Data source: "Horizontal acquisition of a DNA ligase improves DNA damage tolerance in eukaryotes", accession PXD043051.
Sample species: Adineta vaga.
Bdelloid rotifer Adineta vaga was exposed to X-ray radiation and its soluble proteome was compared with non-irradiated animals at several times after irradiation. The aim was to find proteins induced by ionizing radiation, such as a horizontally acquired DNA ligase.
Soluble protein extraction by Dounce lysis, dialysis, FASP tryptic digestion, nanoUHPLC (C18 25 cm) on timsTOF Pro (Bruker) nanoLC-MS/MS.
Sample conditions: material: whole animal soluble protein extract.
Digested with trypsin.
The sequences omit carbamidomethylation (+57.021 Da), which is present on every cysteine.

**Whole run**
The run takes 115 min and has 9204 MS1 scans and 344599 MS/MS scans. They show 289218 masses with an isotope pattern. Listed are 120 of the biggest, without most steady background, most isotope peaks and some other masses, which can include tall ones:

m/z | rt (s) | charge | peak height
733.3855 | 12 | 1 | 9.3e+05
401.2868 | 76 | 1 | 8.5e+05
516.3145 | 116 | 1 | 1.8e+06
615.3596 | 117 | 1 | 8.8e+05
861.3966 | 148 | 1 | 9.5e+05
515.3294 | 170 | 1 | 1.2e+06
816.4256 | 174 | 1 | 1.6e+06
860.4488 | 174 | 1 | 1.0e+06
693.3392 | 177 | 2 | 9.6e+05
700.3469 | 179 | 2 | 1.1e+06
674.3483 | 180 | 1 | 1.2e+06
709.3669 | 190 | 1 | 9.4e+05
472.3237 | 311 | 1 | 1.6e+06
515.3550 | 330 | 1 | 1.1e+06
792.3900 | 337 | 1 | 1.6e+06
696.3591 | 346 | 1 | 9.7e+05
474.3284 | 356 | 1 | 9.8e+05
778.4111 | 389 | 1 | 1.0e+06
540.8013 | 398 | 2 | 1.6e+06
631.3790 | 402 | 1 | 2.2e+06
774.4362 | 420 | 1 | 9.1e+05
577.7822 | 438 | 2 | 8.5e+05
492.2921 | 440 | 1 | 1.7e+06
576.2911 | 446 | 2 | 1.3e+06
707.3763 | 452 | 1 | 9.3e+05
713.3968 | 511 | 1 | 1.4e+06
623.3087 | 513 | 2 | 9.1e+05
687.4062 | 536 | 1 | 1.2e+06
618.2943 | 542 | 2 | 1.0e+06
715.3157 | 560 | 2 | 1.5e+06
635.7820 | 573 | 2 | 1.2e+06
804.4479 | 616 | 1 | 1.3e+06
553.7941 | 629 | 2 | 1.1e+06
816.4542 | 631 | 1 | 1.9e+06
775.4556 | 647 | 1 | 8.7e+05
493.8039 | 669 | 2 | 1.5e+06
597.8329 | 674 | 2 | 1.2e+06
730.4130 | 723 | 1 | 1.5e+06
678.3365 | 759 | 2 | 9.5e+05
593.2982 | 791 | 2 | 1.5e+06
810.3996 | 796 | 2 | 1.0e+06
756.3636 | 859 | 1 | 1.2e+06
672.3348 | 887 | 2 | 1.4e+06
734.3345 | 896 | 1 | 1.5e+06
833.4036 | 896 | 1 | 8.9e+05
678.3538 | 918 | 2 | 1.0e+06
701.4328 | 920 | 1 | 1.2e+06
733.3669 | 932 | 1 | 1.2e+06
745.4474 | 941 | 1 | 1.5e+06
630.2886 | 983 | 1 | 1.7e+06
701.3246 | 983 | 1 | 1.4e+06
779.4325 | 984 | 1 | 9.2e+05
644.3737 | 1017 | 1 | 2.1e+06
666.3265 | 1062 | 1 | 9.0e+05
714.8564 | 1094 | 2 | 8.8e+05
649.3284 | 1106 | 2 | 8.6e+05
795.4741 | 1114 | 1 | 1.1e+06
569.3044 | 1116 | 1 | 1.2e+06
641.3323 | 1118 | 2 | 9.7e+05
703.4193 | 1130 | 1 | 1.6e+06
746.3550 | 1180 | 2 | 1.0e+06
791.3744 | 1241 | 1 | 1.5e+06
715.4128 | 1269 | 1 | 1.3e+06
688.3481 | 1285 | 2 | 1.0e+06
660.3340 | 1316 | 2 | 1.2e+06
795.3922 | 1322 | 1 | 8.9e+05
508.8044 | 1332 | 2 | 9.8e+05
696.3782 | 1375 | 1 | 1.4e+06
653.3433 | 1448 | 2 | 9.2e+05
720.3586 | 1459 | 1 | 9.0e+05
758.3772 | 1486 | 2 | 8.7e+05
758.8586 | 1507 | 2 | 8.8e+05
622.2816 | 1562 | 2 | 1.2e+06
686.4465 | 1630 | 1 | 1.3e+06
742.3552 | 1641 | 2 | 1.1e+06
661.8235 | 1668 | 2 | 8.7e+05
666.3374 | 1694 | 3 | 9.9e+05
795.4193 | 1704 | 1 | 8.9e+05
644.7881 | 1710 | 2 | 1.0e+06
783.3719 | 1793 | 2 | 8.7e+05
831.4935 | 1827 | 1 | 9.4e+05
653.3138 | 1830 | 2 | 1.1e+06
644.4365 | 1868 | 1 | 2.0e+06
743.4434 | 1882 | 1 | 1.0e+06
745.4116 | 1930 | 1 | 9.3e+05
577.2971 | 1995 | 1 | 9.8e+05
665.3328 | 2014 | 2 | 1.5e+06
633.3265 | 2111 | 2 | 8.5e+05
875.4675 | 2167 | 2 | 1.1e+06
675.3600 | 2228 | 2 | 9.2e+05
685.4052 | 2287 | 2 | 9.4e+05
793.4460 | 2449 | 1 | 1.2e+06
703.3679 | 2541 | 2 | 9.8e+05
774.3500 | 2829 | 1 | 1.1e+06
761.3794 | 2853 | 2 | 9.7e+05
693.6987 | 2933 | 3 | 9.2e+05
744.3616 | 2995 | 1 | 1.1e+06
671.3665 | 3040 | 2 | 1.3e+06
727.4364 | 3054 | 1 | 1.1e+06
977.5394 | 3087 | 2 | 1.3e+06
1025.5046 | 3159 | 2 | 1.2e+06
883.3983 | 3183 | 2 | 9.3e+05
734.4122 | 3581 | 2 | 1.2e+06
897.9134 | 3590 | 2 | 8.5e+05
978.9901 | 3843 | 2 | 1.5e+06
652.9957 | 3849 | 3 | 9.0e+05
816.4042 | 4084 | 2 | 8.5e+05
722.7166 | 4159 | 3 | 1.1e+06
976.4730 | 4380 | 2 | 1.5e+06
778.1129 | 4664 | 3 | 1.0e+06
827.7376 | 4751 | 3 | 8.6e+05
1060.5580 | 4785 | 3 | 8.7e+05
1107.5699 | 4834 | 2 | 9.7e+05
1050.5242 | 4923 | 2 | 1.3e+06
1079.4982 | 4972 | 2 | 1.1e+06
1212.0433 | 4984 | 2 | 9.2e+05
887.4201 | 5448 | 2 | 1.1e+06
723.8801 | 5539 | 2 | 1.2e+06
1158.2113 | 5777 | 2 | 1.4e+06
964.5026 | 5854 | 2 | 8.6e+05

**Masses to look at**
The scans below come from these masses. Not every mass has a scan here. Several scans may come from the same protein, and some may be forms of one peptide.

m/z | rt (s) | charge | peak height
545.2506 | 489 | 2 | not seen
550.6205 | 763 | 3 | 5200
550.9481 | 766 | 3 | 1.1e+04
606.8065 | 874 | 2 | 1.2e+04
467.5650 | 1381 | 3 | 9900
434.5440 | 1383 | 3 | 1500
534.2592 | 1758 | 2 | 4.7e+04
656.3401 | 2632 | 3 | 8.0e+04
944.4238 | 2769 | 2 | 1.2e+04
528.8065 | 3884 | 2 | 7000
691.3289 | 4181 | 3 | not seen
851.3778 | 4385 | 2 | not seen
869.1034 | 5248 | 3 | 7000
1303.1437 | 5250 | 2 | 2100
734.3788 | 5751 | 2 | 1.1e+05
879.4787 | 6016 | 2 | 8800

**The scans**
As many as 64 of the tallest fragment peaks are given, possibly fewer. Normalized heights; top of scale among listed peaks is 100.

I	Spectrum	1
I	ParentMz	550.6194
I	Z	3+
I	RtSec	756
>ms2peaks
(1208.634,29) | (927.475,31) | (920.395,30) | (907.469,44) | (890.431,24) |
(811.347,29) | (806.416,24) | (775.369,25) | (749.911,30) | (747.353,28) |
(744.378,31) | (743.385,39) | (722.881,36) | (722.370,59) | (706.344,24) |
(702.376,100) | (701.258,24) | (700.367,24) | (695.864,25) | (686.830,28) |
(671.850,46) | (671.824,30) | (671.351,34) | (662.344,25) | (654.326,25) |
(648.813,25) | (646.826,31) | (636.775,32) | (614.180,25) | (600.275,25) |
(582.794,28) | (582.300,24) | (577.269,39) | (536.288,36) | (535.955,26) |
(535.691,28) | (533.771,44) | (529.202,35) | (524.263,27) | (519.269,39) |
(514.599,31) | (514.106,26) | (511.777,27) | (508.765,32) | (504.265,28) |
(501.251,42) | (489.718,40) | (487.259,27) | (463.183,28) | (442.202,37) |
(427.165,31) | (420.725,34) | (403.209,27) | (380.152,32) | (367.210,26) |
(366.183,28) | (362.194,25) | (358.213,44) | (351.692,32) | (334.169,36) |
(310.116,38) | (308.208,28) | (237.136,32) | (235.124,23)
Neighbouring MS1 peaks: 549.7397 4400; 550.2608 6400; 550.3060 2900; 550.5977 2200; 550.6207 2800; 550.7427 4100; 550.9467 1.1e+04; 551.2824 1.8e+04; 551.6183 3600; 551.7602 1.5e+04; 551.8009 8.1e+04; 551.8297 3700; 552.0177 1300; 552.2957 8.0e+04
First choice: no peptide assigned

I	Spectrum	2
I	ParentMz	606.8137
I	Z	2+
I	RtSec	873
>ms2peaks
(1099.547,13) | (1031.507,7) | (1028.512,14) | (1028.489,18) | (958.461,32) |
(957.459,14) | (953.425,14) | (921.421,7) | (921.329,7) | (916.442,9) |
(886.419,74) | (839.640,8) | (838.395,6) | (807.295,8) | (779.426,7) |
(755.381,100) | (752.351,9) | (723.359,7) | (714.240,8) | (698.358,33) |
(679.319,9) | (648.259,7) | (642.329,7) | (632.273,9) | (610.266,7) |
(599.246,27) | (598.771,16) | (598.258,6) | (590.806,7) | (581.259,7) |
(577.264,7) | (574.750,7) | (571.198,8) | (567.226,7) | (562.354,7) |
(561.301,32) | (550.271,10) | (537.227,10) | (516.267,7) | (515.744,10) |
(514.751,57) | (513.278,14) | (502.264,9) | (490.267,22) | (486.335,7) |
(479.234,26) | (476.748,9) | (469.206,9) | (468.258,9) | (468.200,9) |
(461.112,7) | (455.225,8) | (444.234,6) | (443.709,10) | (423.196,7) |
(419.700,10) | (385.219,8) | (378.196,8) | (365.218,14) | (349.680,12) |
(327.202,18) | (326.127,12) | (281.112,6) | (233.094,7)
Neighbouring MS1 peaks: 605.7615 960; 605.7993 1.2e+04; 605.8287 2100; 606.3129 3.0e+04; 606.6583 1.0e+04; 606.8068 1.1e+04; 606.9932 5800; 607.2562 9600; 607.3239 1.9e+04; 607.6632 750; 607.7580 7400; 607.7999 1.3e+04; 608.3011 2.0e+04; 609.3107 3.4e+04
First choice: IAAAMGHADTVR (99%)
Protein: Beta-galactosidase (EDS130_LOCUS1856, A0A813NY09, Adineta ricciae)
Peak assignments:
m/z 326.13: int MGH
m/z 327.20: b4
m/z 349.68: y6++
m/z 378.20: y7++
m/z 419.70: b9++
m/z 443.71: y8++
m/z 479.23: y9++
m/z 490.27: y4
m/z 514.75: y10++
m/z 550.27: y11++
m/z 561.30: y5
m/z 698.36: y6
m/z 723.36: b8
m/z 755.38: y7
m/z 838.40: b9
m/z 886.42: y8
m/z 921.42: b10-H2O
m/z 957.46: y9
m/z 1028.49: y10
m/z 1099.55: y11

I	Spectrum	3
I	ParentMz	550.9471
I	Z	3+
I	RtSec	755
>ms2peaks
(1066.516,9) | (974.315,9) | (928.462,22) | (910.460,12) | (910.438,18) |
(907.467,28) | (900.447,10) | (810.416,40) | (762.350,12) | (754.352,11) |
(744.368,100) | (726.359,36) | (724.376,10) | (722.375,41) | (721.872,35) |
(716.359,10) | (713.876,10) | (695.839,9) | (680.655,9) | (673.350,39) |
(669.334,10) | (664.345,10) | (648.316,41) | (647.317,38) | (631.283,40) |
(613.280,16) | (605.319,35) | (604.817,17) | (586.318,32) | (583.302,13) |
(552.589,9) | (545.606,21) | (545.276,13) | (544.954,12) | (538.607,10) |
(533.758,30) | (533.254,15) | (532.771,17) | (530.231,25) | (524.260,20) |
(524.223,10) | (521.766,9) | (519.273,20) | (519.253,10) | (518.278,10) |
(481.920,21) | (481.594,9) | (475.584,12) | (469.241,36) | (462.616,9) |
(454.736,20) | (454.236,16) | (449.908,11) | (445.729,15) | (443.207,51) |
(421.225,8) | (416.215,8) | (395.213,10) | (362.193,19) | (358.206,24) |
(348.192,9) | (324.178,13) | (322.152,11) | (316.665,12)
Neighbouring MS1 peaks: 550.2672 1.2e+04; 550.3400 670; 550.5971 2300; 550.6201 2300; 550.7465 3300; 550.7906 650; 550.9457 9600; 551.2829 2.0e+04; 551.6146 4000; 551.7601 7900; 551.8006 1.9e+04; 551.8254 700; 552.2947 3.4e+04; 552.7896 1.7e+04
First choice: (-17.03)-QPPHSTLPSHVEPNK (99%)
Protein: Beta-galactosidase (EDS130_LOCUS1856, A0A813NY09, Adineta ricciae)
Peak assignments:
m/z 322.15: int PHS
m/z 358.21: y3
m/z 362.19: y6++
m/z 443.21: b4
m/z 445.73: y8-NH3++
m/z 454.24: y8++
m/z 469.24: y4-H2O
m/z 524.26: b10-H2O++
m/z 530.23: b5
m/z 533.25: b10++
m/z 545.28: precursor-NH3+++
m/z 545.61: precursor-NH3+++ isotope
m/z 586.32: y5
m/z 604.82: y11++
m/z 613.28: b6-H2O
m/z 631.28: b6
m/z 647.32: b12++
m/z 664.35: y12-H2O++
m/z 673.35: y12++
m/z 695.84: b13++
m/z 721.87: y13++
m/z 722.38: y13++ isotope
m/z 726.36: b7-H2O
m/z 744.37: b7
m/z 810.42: y7
m/z 907.47: y8
m/z 910.44: b9-H2O
m/z 928.46: b9

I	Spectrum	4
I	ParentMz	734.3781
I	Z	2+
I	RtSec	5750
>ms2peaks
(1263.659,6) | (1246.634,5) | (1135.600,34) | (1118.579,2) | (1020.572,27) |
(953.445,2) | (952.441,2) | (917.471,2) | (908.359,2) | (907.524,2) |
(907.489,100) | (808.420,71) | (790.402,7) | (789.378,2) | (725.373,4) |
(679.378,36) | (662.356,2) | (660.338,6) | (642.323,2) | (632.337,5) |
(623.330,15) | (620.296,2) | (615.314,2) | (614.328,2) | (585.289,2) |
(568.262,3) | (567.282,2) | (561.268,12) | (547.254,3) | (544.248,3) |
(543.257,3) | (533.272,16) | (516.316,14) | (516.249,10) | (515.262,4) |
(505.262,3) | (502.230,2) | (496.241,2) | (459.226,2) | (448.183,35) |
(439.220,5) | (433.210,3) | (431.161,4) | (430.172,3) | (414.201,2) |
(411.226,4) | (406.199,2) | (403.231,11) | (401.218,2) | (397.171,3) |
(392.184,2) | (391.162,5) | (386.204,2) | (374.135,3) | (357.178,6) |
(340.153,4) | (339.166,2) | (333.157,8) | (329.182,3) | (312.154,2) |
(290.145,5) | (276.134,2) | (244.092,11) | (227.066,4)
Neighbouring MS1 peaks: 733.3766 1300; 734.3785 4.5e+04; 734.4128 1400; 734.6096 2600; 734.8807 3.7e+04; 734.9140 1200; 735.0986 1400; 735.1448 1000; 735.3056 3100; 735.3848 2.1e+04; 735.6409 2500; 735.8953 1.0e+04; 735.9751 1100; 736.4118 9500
First choice: GFQDIVEYLIDR (99%)
Protein: Beta-galactosidase (EDS130_LOCUS1856, A0A813NY09, Adineta ricciae)
Peak assignments:
m/z 244.09: int QD
m/z 276.13: int FQ
m/z 290.15: y2
m/z 333.16: b3
m/z 357.18: int QDI
m/z 386.20: y3-NH3
m/z 391.16: int FQD
m/z 392.18: int VEY
m/z 403.23: y3
m/z 406.20: int EYL
m/z 430.17: b4-H2O
m/z 431.16: b4-NH3
m/z 448.18: b4
m/z 516.32: y4
m/z 533.27: a5
m/z 543.26: b5-H2O
m/z 561.27: b5
m/z 623.33: y10-H2O++
m/z 632.34: y10++
m/z 642.32: b6-H2O
m/z 660.34: b6
m/z 662.36: y5-NH3
m/z 679.38: y5
m/z 725.37: precursor-H2O++
m/z 789.38: b7
m/z 790.40: y6-H2O
m/z 808.42: y6
m/z 907.49: y7
m/z 952.44: b8
m/z 953.45: b8 isotope
m/z 1020.57: y8
m/z 1118.58: y9-NH3
m/z 1135.60: y9
m/z 1246.63: y10-NH3
m/z 1263.66: y10

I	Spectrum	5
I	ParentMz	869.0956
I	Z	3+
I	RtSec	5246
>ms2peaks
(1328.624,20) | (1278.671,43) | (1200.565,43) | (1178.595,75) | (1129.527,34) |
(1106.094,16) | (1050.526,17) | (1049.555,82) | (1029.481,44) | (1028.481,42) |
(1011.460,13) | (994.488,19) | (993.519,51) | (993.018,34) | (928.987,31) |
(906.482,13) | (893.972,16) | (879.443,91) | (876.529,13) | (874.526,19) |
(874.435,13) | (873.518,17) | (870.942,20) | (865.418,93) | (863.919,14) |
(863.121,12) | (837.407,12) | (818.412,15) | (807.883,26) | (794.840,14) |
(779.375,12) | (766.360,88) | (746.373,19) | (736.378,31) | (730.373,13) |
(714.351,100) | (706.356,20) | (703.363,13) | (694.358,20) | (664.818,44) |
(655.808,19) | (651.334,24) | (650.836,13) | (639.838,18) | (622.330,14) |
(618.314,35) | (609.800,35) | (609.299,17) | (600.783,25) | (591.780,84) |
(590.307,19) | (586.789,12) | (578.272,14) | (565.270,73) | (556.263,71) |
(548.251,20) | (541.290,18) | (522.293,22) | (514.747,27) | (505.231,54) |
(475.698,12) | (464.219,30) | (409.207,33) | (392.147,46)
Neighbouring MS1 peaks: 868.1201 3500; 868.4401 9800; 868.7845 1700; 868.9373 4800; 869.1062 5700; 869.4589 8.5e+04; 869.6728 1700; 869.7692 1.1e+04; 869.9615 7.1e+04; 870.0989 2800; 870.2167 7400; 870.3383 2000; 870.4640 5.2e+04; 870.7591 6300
First choice: HVLSANNEYTAQVEGLIDEIDFK (99%)
Protein: Hypoxia up-regulated protein 1 (XAT740_LOCUS21613, A0A814TKP4, Adineta ricciae)
Peak assignments:
m/z 409.21: y3
m/z 505.23: int EIDF
m/z 514.75: b9++
m/z 522.29: y4
m/z 556.26: b10-H2O++
m/z 565.27: b10++
m/z 591.78: b11-H2O++
m/z 600.78: b11++
m/z 622.33: b6
m/z 651.33: y5
m/z 655.81: b12-H2O++
m/z 664.82: b12++
m/z 694.36: y12-H2O++
m/z 703.36: y12++
m/z 714.35: b13++
m/z 730.37: y13-NH3++
m/z 736.38: b7
m/z 766.36: y6
m/z 863.92: b16++
m/z 865.42: b8
m/z 870.94: y15++
m/z 879.44: y7
m/z 1011.46: b9-NH3
m/z 1028.48: b9
m/z 1029.48: b9 isotope
m/z 1049.56: y9
m/z 1129.53: b10
m/z 1178.60: y10
m/z 1200.57: b11
m/z 1328.62: b12

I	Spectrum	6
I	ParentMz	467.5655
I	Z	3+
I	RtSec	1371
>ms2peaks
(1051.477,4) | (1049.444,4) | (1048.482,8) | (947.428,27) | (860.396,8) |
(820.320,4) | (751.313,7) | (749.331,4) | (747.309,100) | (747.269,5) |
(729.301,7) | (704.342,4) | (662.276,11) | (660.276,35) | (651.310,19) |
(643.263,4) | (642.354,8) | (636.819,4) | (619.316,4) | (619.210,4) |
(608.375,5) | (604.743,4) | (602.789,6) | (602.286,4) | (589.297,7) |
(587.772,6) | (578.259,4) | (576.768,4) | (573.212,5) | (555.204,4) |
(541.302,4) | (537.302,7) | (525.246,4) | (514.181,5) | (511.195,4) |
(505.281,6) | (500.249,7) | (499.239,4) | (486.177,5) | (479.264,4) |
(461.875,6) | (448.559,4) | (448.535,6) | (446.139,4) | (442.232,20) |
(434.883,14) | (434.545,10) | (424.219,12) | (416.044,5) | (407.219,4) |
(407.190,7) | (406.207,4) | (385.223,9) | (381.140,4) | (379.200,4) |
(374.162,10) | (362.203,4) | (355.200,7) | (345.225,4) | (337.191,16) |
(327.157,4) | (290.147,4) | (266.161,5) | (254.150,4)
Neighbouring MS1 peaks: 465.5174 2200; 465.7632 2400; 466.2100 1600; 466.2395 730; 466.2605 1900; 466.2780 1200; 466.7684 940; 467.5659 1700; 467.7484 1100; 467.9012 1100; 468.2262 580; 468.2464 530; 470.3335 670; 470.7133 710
First choice: VPGVTSISCDTHK (99%)
Protein: sphinganine-1-phosphate aldolase (EDS130_LOCUS5076, A0A813T340, Adineta ricciae)
Peak assignments:
m/z 254.15: b3
m/z 266.16: y2-H2O
m/z 355.20: int PGVT
m/z 374.16: y6++
m/z 385.22: y3
m/z 434.55: y12+++
m/z 434.88: y12+++ isotope
m/z 442.23: int PGVTS
m/z 500.25: y4
m/z 541.30: b6
m/z 602.79: y11++
m/z 643.26: y5-NH3
m/z 651.31: y12++
m/z 660.28: y5
m/z 729.30: y6-H2O
m/z 747.31: y6
m/z 860.40: y7
m/z 947.43: y8
m/z 1048.48: y9

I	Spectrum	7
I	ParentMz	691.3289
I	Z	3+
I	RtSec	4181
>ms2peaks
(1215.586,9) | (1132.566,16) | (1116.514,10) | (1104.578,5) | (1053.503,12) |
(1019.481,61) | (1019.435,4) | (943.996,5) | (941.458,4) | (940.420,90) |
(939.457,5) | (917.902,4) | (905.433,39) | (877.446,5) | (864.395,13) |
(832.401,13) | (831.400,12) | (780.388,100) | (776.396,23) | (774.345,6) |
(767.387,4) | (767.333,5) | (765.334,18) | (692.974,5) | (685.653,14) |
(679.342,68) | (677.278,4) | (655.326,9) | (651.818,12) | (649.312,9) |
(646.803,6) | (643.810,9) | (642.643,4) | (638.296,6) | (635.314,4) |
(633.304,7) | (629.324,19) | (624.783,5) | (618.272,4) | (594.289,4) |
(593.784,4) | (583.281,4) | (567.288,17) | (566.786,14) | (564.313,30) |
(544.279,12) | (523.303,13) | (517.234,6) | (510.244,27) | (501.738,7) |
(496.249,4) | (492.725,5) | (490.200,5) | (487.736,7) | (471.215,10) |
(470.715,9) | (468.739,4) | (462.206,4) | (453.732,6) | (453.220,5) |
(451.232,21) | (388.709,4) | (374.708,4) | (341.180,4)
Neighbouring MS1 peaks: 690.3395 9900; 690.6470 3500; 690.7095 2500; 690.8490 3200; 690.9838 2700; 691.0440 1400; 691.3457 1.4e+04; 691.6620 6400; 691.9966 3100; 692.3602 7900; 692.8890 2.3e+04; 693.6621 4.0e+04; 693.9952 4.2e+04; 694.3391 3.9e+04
First choice: ITREEFENLCTDLFER (99%)
Protein: Hypoxia up-regulated protein 1 (XAT740_LOCUS21613, A0A814TKP4, Adineta ricciae)
Peak assignments:
m/z 451.23: y3
m/z 453.22: b7++
m/z 462.21: y7-NH3++
m/z 470.72: y7++
m/z 471.22: y7++ isotope
m/z 490.20: int LCTD
m/z 501.74: b8-NH3++
m/z 510.24: b8++
m/z 564.31: y4
m/z 566.79: b9++
m/z 567.29: b9++ isotope
m/z 629.32: b5
m/z 638.30: b10-NH3++
m/z 646.80: b10++
m/z 679.34: y5
m/z 685.65: precursor-NH3+++
m/z 776.40: b6
m/z 780.39: y6
m/z 877.45: a7
m/z 905.43: b7
m/z 940.42: y7
m/z 1019.48: b8
m/z 1053.50: y8
m/z 1132.57: b9

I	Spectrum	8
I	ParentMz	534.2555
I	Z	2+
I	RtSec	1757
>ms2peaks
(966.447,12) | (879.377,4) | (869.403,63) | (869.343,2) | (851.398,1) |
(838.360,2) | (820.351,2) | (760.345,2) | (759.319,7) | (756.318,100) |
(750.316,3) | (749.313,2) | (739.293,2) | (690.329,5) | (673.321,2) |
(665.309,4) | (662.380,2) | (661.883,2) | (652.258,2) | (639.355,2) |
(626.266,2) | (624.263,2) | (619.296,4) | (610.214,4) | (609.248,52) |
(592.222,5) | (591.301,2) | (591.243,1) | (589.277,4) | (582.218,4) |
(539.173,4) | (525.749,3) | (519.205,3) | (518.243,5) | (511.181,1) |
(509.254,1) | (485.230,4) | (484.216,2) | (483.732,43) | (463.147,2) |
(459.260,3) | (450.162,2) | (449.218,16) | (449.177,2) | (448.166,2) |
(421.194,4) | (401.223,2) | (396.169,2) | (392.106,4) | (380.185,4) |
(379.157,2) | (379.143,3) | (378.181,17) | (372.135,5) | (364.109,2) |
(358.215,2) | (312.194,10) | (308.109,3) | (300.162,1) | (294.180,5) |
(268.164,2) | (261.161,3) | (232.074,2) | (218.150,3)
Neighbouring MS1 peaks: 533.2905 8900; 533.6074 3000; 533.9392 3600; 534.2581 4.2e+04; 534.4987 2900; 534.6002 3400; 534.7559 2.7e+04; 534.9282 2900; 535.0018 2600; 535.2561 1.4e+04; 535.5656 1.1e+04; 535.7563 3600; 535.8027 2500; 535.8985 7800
First choice: TPLFCACAK (99%)
Protein: Beta-galactosidase (EDS130_LOCUS1856, A0A813NY09, Adineta ricciae)
Peak assignments:
m/z 218.15: y2
m/z 232.07: int CA
m/z 261.16: int LF
m/z 294.18: b3-H2O
m/z 308.11: int FC
m/z 312.19: b3
m/z 358.22: int PLF
m/z 378.18: y3
m/z 379.14: int FCA
m/z 392.11: int CAC
m/z 421.19: int LFC
m/z 449.22: y4
m/z 459.26: b4
m/z 463.15: int CACA
m/z 483.73: y8++
m/z 518.24: int PLFC
m/z 539.17: int FCAC
m/z 589.28: int PLFCA
m/z 591.30: a5
m/z 592.22: y5-NH3
m/z 609.25: y5
m/z 619.30: b5
m/z 690.33: b6
m/z 739.29: y6-NH3
m/z 749.31: int PLFCAC
m/z 756.32: y6
m/z 869.40: y7
m/z 966.45: y8

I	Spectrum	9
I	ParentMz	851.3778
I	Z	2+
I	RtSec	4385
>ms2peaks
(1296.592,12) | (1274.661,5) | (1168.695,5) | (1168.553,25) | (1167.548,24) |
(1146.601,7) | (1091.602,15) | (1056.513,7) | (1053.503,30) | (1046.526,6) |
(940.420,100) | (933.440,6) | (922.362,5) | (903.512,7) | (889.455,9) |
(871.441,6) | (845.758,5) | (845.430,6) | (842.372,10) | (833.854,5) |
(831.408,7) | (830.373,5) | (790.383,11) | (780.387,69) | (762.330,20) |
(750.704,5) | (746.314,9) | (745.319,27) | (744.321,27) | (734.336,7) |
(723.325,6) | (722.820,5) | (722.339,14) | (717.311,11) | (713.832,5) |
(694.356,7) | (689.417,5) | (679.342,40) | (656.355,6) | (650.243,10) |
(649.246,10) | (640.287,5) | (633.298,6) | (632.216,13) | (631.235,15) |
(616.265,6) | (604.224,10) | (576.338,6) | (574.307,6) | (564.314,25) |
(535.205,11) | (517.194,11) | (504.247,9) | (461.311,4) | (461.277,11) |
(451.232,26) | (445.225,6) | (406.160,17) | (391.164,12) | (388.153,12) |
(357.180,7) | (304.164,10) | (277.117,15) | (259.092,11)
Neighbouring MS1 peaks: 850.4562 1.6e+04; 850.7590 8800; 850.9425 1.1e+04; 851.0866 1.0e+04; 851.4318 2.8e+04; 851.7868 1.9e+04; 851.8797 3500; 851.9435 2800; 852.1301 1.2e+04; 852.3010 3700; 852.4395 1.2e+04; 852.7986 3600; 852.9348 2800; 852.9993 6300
Compared with scan 7, the neutral mass is about 370.22 Da lighter. Shared peaks include scan 7's y3, y4, y5, y6, y7 and y8. Shifted by that mass: that scan's b7 to 535.21 (b4 here), b8 to 649.25 (b5 here), b9 to 762.33 (b6 here).
First choice: EEFENLCTDLFER (99%)
Protein: Hypoxia up-regulated protein 1 (XAT740_LOCUS21613, A0A814TKP4, Adineta ricciae)
Peak assignments:
m/z 259.09: b2
m/z 277.12: int EF
m/z 304.16: y2
m/z 357.18: int ENL
m/z 388.15: b3-H2O
m/z 391.16: int FEN
m/z 406.16: b3
m/z 451.23: y3
m/z 504.25: int FENL
m/z 517.19: b4-H2O
m/z 535.21: b4
m/z 564.31: y4
m/z 631.24: b5-H2O
m/z 632.22: b5-NH3
m/z 640.29: y10-NH3++
m/z 649.25: b5
m/z 679.34: y5
m/z 722.34: y11++
m/z 734.34: a6
m/z 744.32: b6-H2O
m/z 762.33: b6
m/z 780.39: y6
m/z 842.37: precursor-H2O++
m/z 922.36: b7
m/z 940.42: y7
m/z 1053.50: y8
m/z 1167.55: y9
m/z 1168.55: y9 isotope
m/z 1296.59: y10
Likely interfering peptide: HPQVEQAVLCEIDQDVIDVSKK [z=3] - y4 461.31, y5 576.34, y6 689.42, b7 790.38, b8 889.46, y8 903.51, y10 1146.60

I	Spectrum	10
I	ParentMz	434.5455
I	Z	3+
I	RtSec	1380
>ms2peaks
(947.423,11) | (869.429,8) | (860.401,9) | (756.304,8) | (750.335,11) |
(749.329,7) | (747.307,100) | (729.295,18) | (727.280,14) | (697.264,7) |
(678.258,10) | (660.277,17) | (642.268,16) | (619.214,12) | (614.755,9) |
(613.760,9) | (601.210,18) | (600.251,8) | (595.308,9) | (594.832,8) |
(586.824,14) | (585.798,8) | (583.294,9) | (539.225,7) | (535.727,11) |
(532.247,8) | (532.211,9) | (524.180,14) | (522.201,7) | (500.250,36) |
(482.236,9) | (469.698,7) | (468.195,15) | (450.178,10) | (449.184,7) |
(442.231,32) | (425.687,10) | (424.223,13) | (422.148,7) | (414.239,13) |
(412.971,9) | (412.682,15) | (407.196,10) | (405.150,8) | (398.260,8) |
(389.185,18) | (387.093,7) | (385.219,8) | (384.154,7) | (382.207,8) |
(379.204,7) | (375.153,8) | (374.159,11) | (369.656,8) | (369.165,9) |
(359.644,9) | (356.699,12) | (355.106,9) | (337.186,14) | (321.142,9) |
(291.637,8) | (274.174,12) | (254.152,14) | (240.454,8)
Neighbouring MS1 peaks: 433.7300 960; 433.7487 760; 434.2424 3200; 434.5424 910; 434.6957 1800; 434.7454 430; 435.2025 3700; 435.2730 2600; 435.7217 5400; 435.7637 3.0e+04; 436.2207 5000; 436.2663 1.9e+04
Against scan 6, this peptide measures about 99.06 Da lighter. The peaks in common include that scan's y3, y4, y5, y6, y6++, y7 and y8. Moved by the same mass: scan 6's b6 to 442.23 (b5 here).
First choice: PGVTSISCDTHK (99%)
Protein: sphinganine-1-phosphate aldolase (EDS130_LOCUS5076, A0A813T340, Adineta ricciae)
Peak assignments:
m/z 254.15: b3
m/z 337.19: b4-H2O
m/z 374.16: y6++
m/z 385.22: y3
m/z 414.24: a5
m/z 424.22: b5-H2O
m/z 442.23: b5
m/z 482.24: y4-H2O
m/z 500.25: y4
m/z 642.27: y5-H2O
m/z 660.28: y5
m/z 729.30: y6-H2O
m/z 747.31: y6
m/z 860.40: y7
m/z 947.42: y8

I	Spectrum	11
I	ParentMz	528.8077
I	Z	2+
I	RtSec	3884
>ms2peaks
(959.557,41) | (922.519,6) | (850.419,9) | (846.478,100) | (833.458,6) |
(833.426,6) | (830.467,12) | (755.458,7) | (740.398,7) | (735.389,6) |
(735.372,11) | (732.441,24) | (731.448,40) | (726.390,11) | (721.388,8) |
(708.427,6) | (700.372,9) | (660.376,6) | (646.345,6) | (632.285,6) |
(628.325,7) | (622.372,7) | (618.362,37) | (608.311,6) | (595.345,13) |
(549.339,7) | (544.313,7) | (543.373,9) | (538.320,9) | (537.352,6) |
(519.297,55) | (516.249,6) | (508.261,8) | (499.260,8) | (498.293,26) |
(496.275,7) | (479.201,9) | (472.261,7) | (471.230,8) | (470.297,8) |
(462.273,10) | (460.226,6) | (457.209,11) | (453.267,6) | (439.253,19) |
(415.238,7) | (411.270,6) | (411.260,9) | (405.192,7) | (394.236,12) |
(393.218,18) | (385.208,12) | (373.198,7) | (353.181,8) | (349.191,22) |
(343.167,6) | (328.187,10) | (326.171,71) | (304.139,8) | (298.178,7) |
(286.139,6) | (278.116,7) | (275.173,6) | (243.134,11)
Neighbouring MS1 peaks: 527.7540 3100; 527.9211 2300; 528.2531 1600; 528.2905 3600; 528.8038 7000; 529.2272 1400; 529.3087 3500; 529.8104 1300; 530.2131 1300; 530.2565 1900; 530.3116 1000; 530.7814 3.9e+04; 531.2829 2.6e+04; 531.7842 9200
First choice: PIDLVGIMAK (99%)
Protein: Beta-lactamase-related domain-containing protein (EDS130_LOCUS38695, A0A815SUS8, Adineta ricciae)
Peak assignments:
m/z 298.18: a3
m/z 326.17: b3
m/z 328.19: int DLV
m/z 349.19: y3
m/z 385.21: int DLVG
m/z 411.26: a4
m/z 439.25: b4
m/z 462.27: y4
m/z 519.30: y5
m/z 538.32: b5
m/z 595.35: b6
m/z 618.36: y6
m/z 708.43: b7
m/z 731.45: y7
m/z 846.48: y8
m/z 959.56: y9

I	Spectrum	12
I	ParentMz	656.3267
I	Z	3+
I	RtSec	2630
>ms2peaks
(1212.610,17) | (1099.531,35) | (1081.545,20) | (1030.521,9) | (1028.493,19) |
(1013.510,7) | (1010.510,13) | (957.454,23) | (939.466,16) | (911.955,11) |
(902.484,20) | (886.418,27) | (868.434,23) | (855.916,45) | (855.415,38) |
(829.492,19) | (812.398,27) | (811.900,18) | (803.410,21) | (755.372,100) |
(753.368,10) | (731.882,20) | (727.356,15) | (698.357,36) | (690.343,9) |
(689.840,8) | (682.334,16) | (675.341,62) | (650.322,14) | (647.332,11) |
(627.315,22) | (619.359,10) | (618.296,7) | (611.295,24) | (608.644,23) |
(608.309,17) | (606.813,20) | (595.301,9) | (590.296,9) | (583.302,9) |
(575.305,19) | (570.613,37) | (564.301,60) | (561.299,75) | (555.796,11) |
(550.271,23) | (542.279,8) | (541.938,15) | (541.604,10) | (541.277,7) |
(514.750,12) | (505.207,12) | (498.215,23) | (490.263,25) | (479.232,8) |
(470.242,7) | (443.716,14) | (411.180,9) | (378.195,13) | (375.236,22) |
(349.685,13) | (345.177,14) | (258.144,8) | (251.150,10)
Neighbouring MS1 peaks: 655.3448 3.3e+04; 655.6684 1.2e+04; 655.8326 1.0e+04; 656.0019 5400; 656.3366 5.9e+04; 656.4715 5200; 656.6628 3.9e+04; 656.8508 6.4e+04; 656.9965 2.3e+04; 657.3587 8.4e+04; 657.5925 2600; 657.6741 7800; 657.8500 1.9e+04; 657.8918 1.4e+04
Compared with scan 2, this peptide measures about 754.35 Da heavier. Recurring here: that scan's y8, y8++, y9, y9++, y10, y10++, y11 and y11++. Shifted by that mass: scan 2's b4 to 1081.55 (b11 here).
First choice: SGLSCLHIAAAMGHADTVR (99%)
Protein: Beta-galactosidase (EDS130_LOCUS1856, A0A813NY09, Adineta ricciae)
Peak assignments:
m/z 251.15: int LH
m/z 258.14: b3
m/z 345.18: b4
m/z 349.69: y6++
m/z 375.24: y3
m/z 378.20: y7++
m/z 411.18: int CLH
m/z 443.72: y8++
m/z 470.24: b9++
m/z 479.23: y9++
m/z 490.26: y4
m/z 498.22: int SCLH
m/z 505.21: b5
m/z 514.75: y10++
m/z 541.28: b11++
m/z 550.27: y11++
m/z 561.30: y5
m/z 570.61: y16+++
m/z 590.30: a6
m/z 606.81: y12++
m/z 608.31: y17+++
m/z 608.64: y17+++ isotope
m/z 618.30: b6
m/z 627.32: y18+++
m/z 650.32: precursor-H2O+++
m/z 675.34: y13++
m/z 698.36: y6
m/z 731.88: y14++
m/z 755.37: y7
m/z 811.90: y15++
m/z 812.40: y15++ isotope
m/z 855.42: y16++
m/z 855.92: y16++ isotope
m/z 868.43: b8
m/z 886.42: y8
m/z 911.96: y17++
m/z 939.47: b9
m/z 957.45: y9
m/z 1010.51: b10
m/z 1028.49: y10
m/z 1081.55: b11
m/z 1099.53: y11

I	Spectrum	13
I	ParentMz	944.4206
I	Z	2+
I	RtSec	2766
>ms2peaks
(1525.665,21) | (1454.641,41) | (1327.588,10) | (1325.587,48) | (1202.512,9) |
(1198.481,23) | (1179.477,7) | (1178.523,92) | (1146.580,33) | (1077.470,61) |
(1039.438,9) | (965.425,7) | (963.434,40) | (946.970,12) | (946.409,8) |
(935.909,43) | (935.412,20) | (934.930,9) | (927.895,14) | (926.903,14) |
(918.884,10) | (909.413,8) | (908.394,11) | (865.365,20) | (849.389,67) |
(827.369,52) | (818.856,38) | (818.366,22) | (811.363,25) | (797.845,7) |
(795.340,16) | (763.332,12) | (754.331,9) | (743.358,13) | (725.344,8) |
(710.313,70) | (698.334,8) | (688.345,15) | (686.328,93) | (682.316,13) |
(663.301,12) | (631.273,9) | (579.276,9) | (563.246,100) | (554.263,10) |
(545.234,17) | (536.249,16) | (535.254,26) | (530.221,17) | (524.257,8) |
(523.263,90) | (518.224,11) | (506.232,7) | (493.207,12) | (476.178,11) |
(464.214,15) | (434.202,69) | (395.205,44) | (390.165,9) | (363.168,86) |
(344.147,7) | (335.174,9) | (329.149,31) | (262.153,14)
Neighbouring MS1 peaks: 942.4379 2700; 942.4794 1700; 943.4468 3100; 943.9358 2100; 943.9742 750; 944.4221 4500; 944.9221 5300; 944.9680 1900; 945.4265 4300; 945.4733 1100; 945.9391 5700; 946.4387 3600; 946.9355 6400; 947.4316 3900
First choice: unassigned

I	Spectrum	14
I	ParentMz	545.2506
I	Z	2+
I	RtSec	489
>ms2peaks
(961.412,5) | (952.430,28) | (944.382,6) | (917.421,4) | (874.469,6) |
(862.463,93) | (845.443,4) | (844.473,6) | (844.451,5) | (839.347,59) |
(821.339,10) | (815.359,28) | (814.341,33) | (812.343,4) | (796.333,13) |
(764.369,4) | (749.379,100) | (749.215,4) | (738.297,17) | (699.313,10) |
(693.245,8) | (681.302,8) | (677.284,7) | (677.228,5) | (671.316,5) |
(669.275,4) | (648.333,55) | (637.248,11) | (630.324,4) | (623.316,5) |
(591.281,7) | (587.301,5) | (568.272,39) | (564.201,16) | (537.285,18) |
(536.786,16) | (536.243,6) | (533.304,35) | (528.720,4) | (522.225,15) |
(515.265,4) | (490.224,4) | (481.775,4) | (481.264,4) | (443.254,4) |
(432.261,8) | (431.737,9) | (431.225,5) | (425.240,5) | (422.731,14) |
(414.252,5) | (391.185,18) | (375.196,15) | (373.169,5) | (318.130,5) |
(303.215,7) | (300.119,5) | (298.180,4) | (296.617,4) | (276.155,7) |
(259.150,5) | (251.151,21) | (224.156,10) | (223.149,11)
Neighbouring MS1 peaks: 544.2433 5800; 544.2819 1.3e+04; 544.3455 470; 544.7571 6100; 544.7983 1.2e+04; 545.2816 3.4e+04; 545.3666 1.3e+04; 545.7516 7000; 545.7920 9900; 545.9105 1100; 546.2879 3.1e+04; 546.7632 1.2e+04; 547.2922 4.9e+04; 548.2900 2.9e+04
First choice: unidentified

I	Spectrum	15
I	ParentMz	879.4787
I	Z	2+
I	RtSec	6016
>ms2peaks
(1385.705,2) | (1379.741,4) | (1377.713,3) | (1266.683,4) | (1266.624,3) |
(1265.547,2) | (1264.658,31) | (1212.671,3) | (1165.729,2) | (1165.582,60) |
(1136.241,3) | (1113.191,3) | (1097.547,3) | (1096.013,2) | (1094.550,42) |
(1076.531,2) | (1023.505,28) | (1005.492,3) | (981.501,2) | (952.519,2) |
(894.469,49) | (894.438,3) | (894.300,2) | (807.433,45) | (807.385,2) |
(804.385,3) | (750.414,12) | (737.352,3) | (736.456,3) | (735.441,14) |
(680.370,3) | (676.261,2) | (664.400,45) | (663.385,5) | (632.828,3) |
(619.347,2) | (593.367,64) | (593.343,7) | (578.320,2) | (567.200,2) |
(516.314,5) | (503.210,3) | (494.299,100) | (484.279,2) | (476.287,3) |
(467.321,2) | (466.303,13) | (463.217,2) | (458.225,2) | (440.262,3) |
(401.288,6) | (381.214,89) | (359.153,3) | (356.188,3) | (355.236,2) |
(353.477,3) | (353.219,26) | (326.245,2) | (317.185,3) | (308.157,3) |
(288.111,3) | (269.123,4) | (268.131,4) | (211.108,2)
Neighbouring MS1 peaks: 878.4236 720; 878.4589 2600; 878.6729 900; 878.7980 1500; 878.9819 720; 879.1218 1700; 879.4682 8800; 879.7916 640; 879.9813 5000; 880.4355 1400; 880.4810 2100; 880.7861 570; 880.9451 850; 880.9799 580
First choice: IN(-17.03)GLIVAAESGSFDILR (70%)
Protein: Beta-galactosidase (EDS130_LOCUS1856, A0A813NY09, Adineta ricciae), if the peptide is right
Peak assignments:
m/z 211.11: b2
m/z 268.13: b3
m/z 326.25: int LIV
m/z 353.22: a4
m/z 355.24: int IVAA
m/z 381.21: b4
m/z 401.29: y3
m/z 463.22: int SFDI
m/z 466.30: a5
m/z 476.29: b5-H2O
m/z 494.30: b5
m/z 516.31: y4
m/z 593.37: b6
m/z 632.83: y12++
m/z 663.39: y5
m/z 664.40: b7
m/z 680.37: y13-H2O++
m/z 735.44: b8
m/z 750.41: y6
m/z 807.43: y7
m/z 894.47: y8
m/z 1005.49: y9-H2O
m/z 1023.51: y9
m/z 1076.53: y10-H2O
m/z 1094.55: y10
m/z 1165.58: y11
m/z 1264.66: y12

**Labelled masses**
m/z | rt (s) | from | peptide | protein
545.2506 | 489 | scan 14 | unknown | -
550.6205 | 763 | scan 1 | unknown | -
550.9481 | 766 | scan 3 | (-17.03)-QPPHSTLPSHVEPNK | Beta-galactosidase (A0A813NY09)
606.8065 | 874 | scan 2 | IAAAMGHADTVR | Beta-galactosidase (A0A813NY09)
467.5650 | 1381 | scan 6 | VPGVTSISCDTHK | sphinganine-1-phosphate aldolase (A0A813T340)
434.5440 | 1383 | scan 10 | PGVTSISCDTHK | sphinganine-1-phosphate aldolase (A0A813T340)
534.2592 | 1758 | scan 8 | TPLFCACAK | Beta-galactosidase (A0A813NY09)
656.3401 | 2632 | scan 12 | SGLSCLHIAAAMGHADTVR | Beta-galactosidase (A0A813NY09)
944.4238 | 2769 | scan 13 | unknown | -
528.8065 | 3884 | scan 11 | PIDLVGIMAK | Beta-lactamase-related domain-containing protein (A0A815SUS8)
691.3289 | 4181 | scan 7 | ITREEFENLCTDLFER | Hypoxia up-regulated protein 1 (A0A814TKP4)
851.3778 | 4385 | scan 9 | EEFENLCTDLFER | Hypoxia up-regulated protein 1 (A0A814TKP4)
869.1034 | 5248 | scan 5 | HVLSANNEYTAQVEGLIDEIDFK | Hypoxia up-regulated protein 1 (A0A814TKP4)
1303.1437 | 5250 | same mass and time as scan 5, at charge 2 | HVLSANNEYTAQVEGLIDEIDFK | Hypoxia up-regulated protein 1 (A0A814TKP4)
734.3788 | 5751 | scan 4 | GFQDIVEYLIDR | Beta-galactosidase (A0A813NY09)
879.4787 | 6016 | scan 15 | IN(-17.03)GLIVAAESGSFDILR (uncertain) | Beta-galactosidase (A0A813NY09), if the peptide is right

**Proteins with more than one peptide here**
- Scans 2, 3, 4, 8 and 12: 5 peptides of Beta-galactosidase (EDS130_LOCUS1856, A0A813NY09, Adineta ricciae). These scans cover residues 1387-1407, 1417-1435 and 1480-1494 of its 1494 residues. Scan 15 may belong here too.
- Scans 5, 7 and 9: 3 peptides of Hypoxia up-regulated protein 1 (XAT740_LOCUS21613, A0A814TKP4, Adineta ricciae). These scans cover residues 310-332 and 335-350 of its 887 residues.
- Scans 6 and 10: 2 peptides of sphinganine-1-phosphate aldolase (EDS130_LOCUS5076, A0A813T340, Adineta ricciae). These scans cover residues 344-356 of its 567 residues.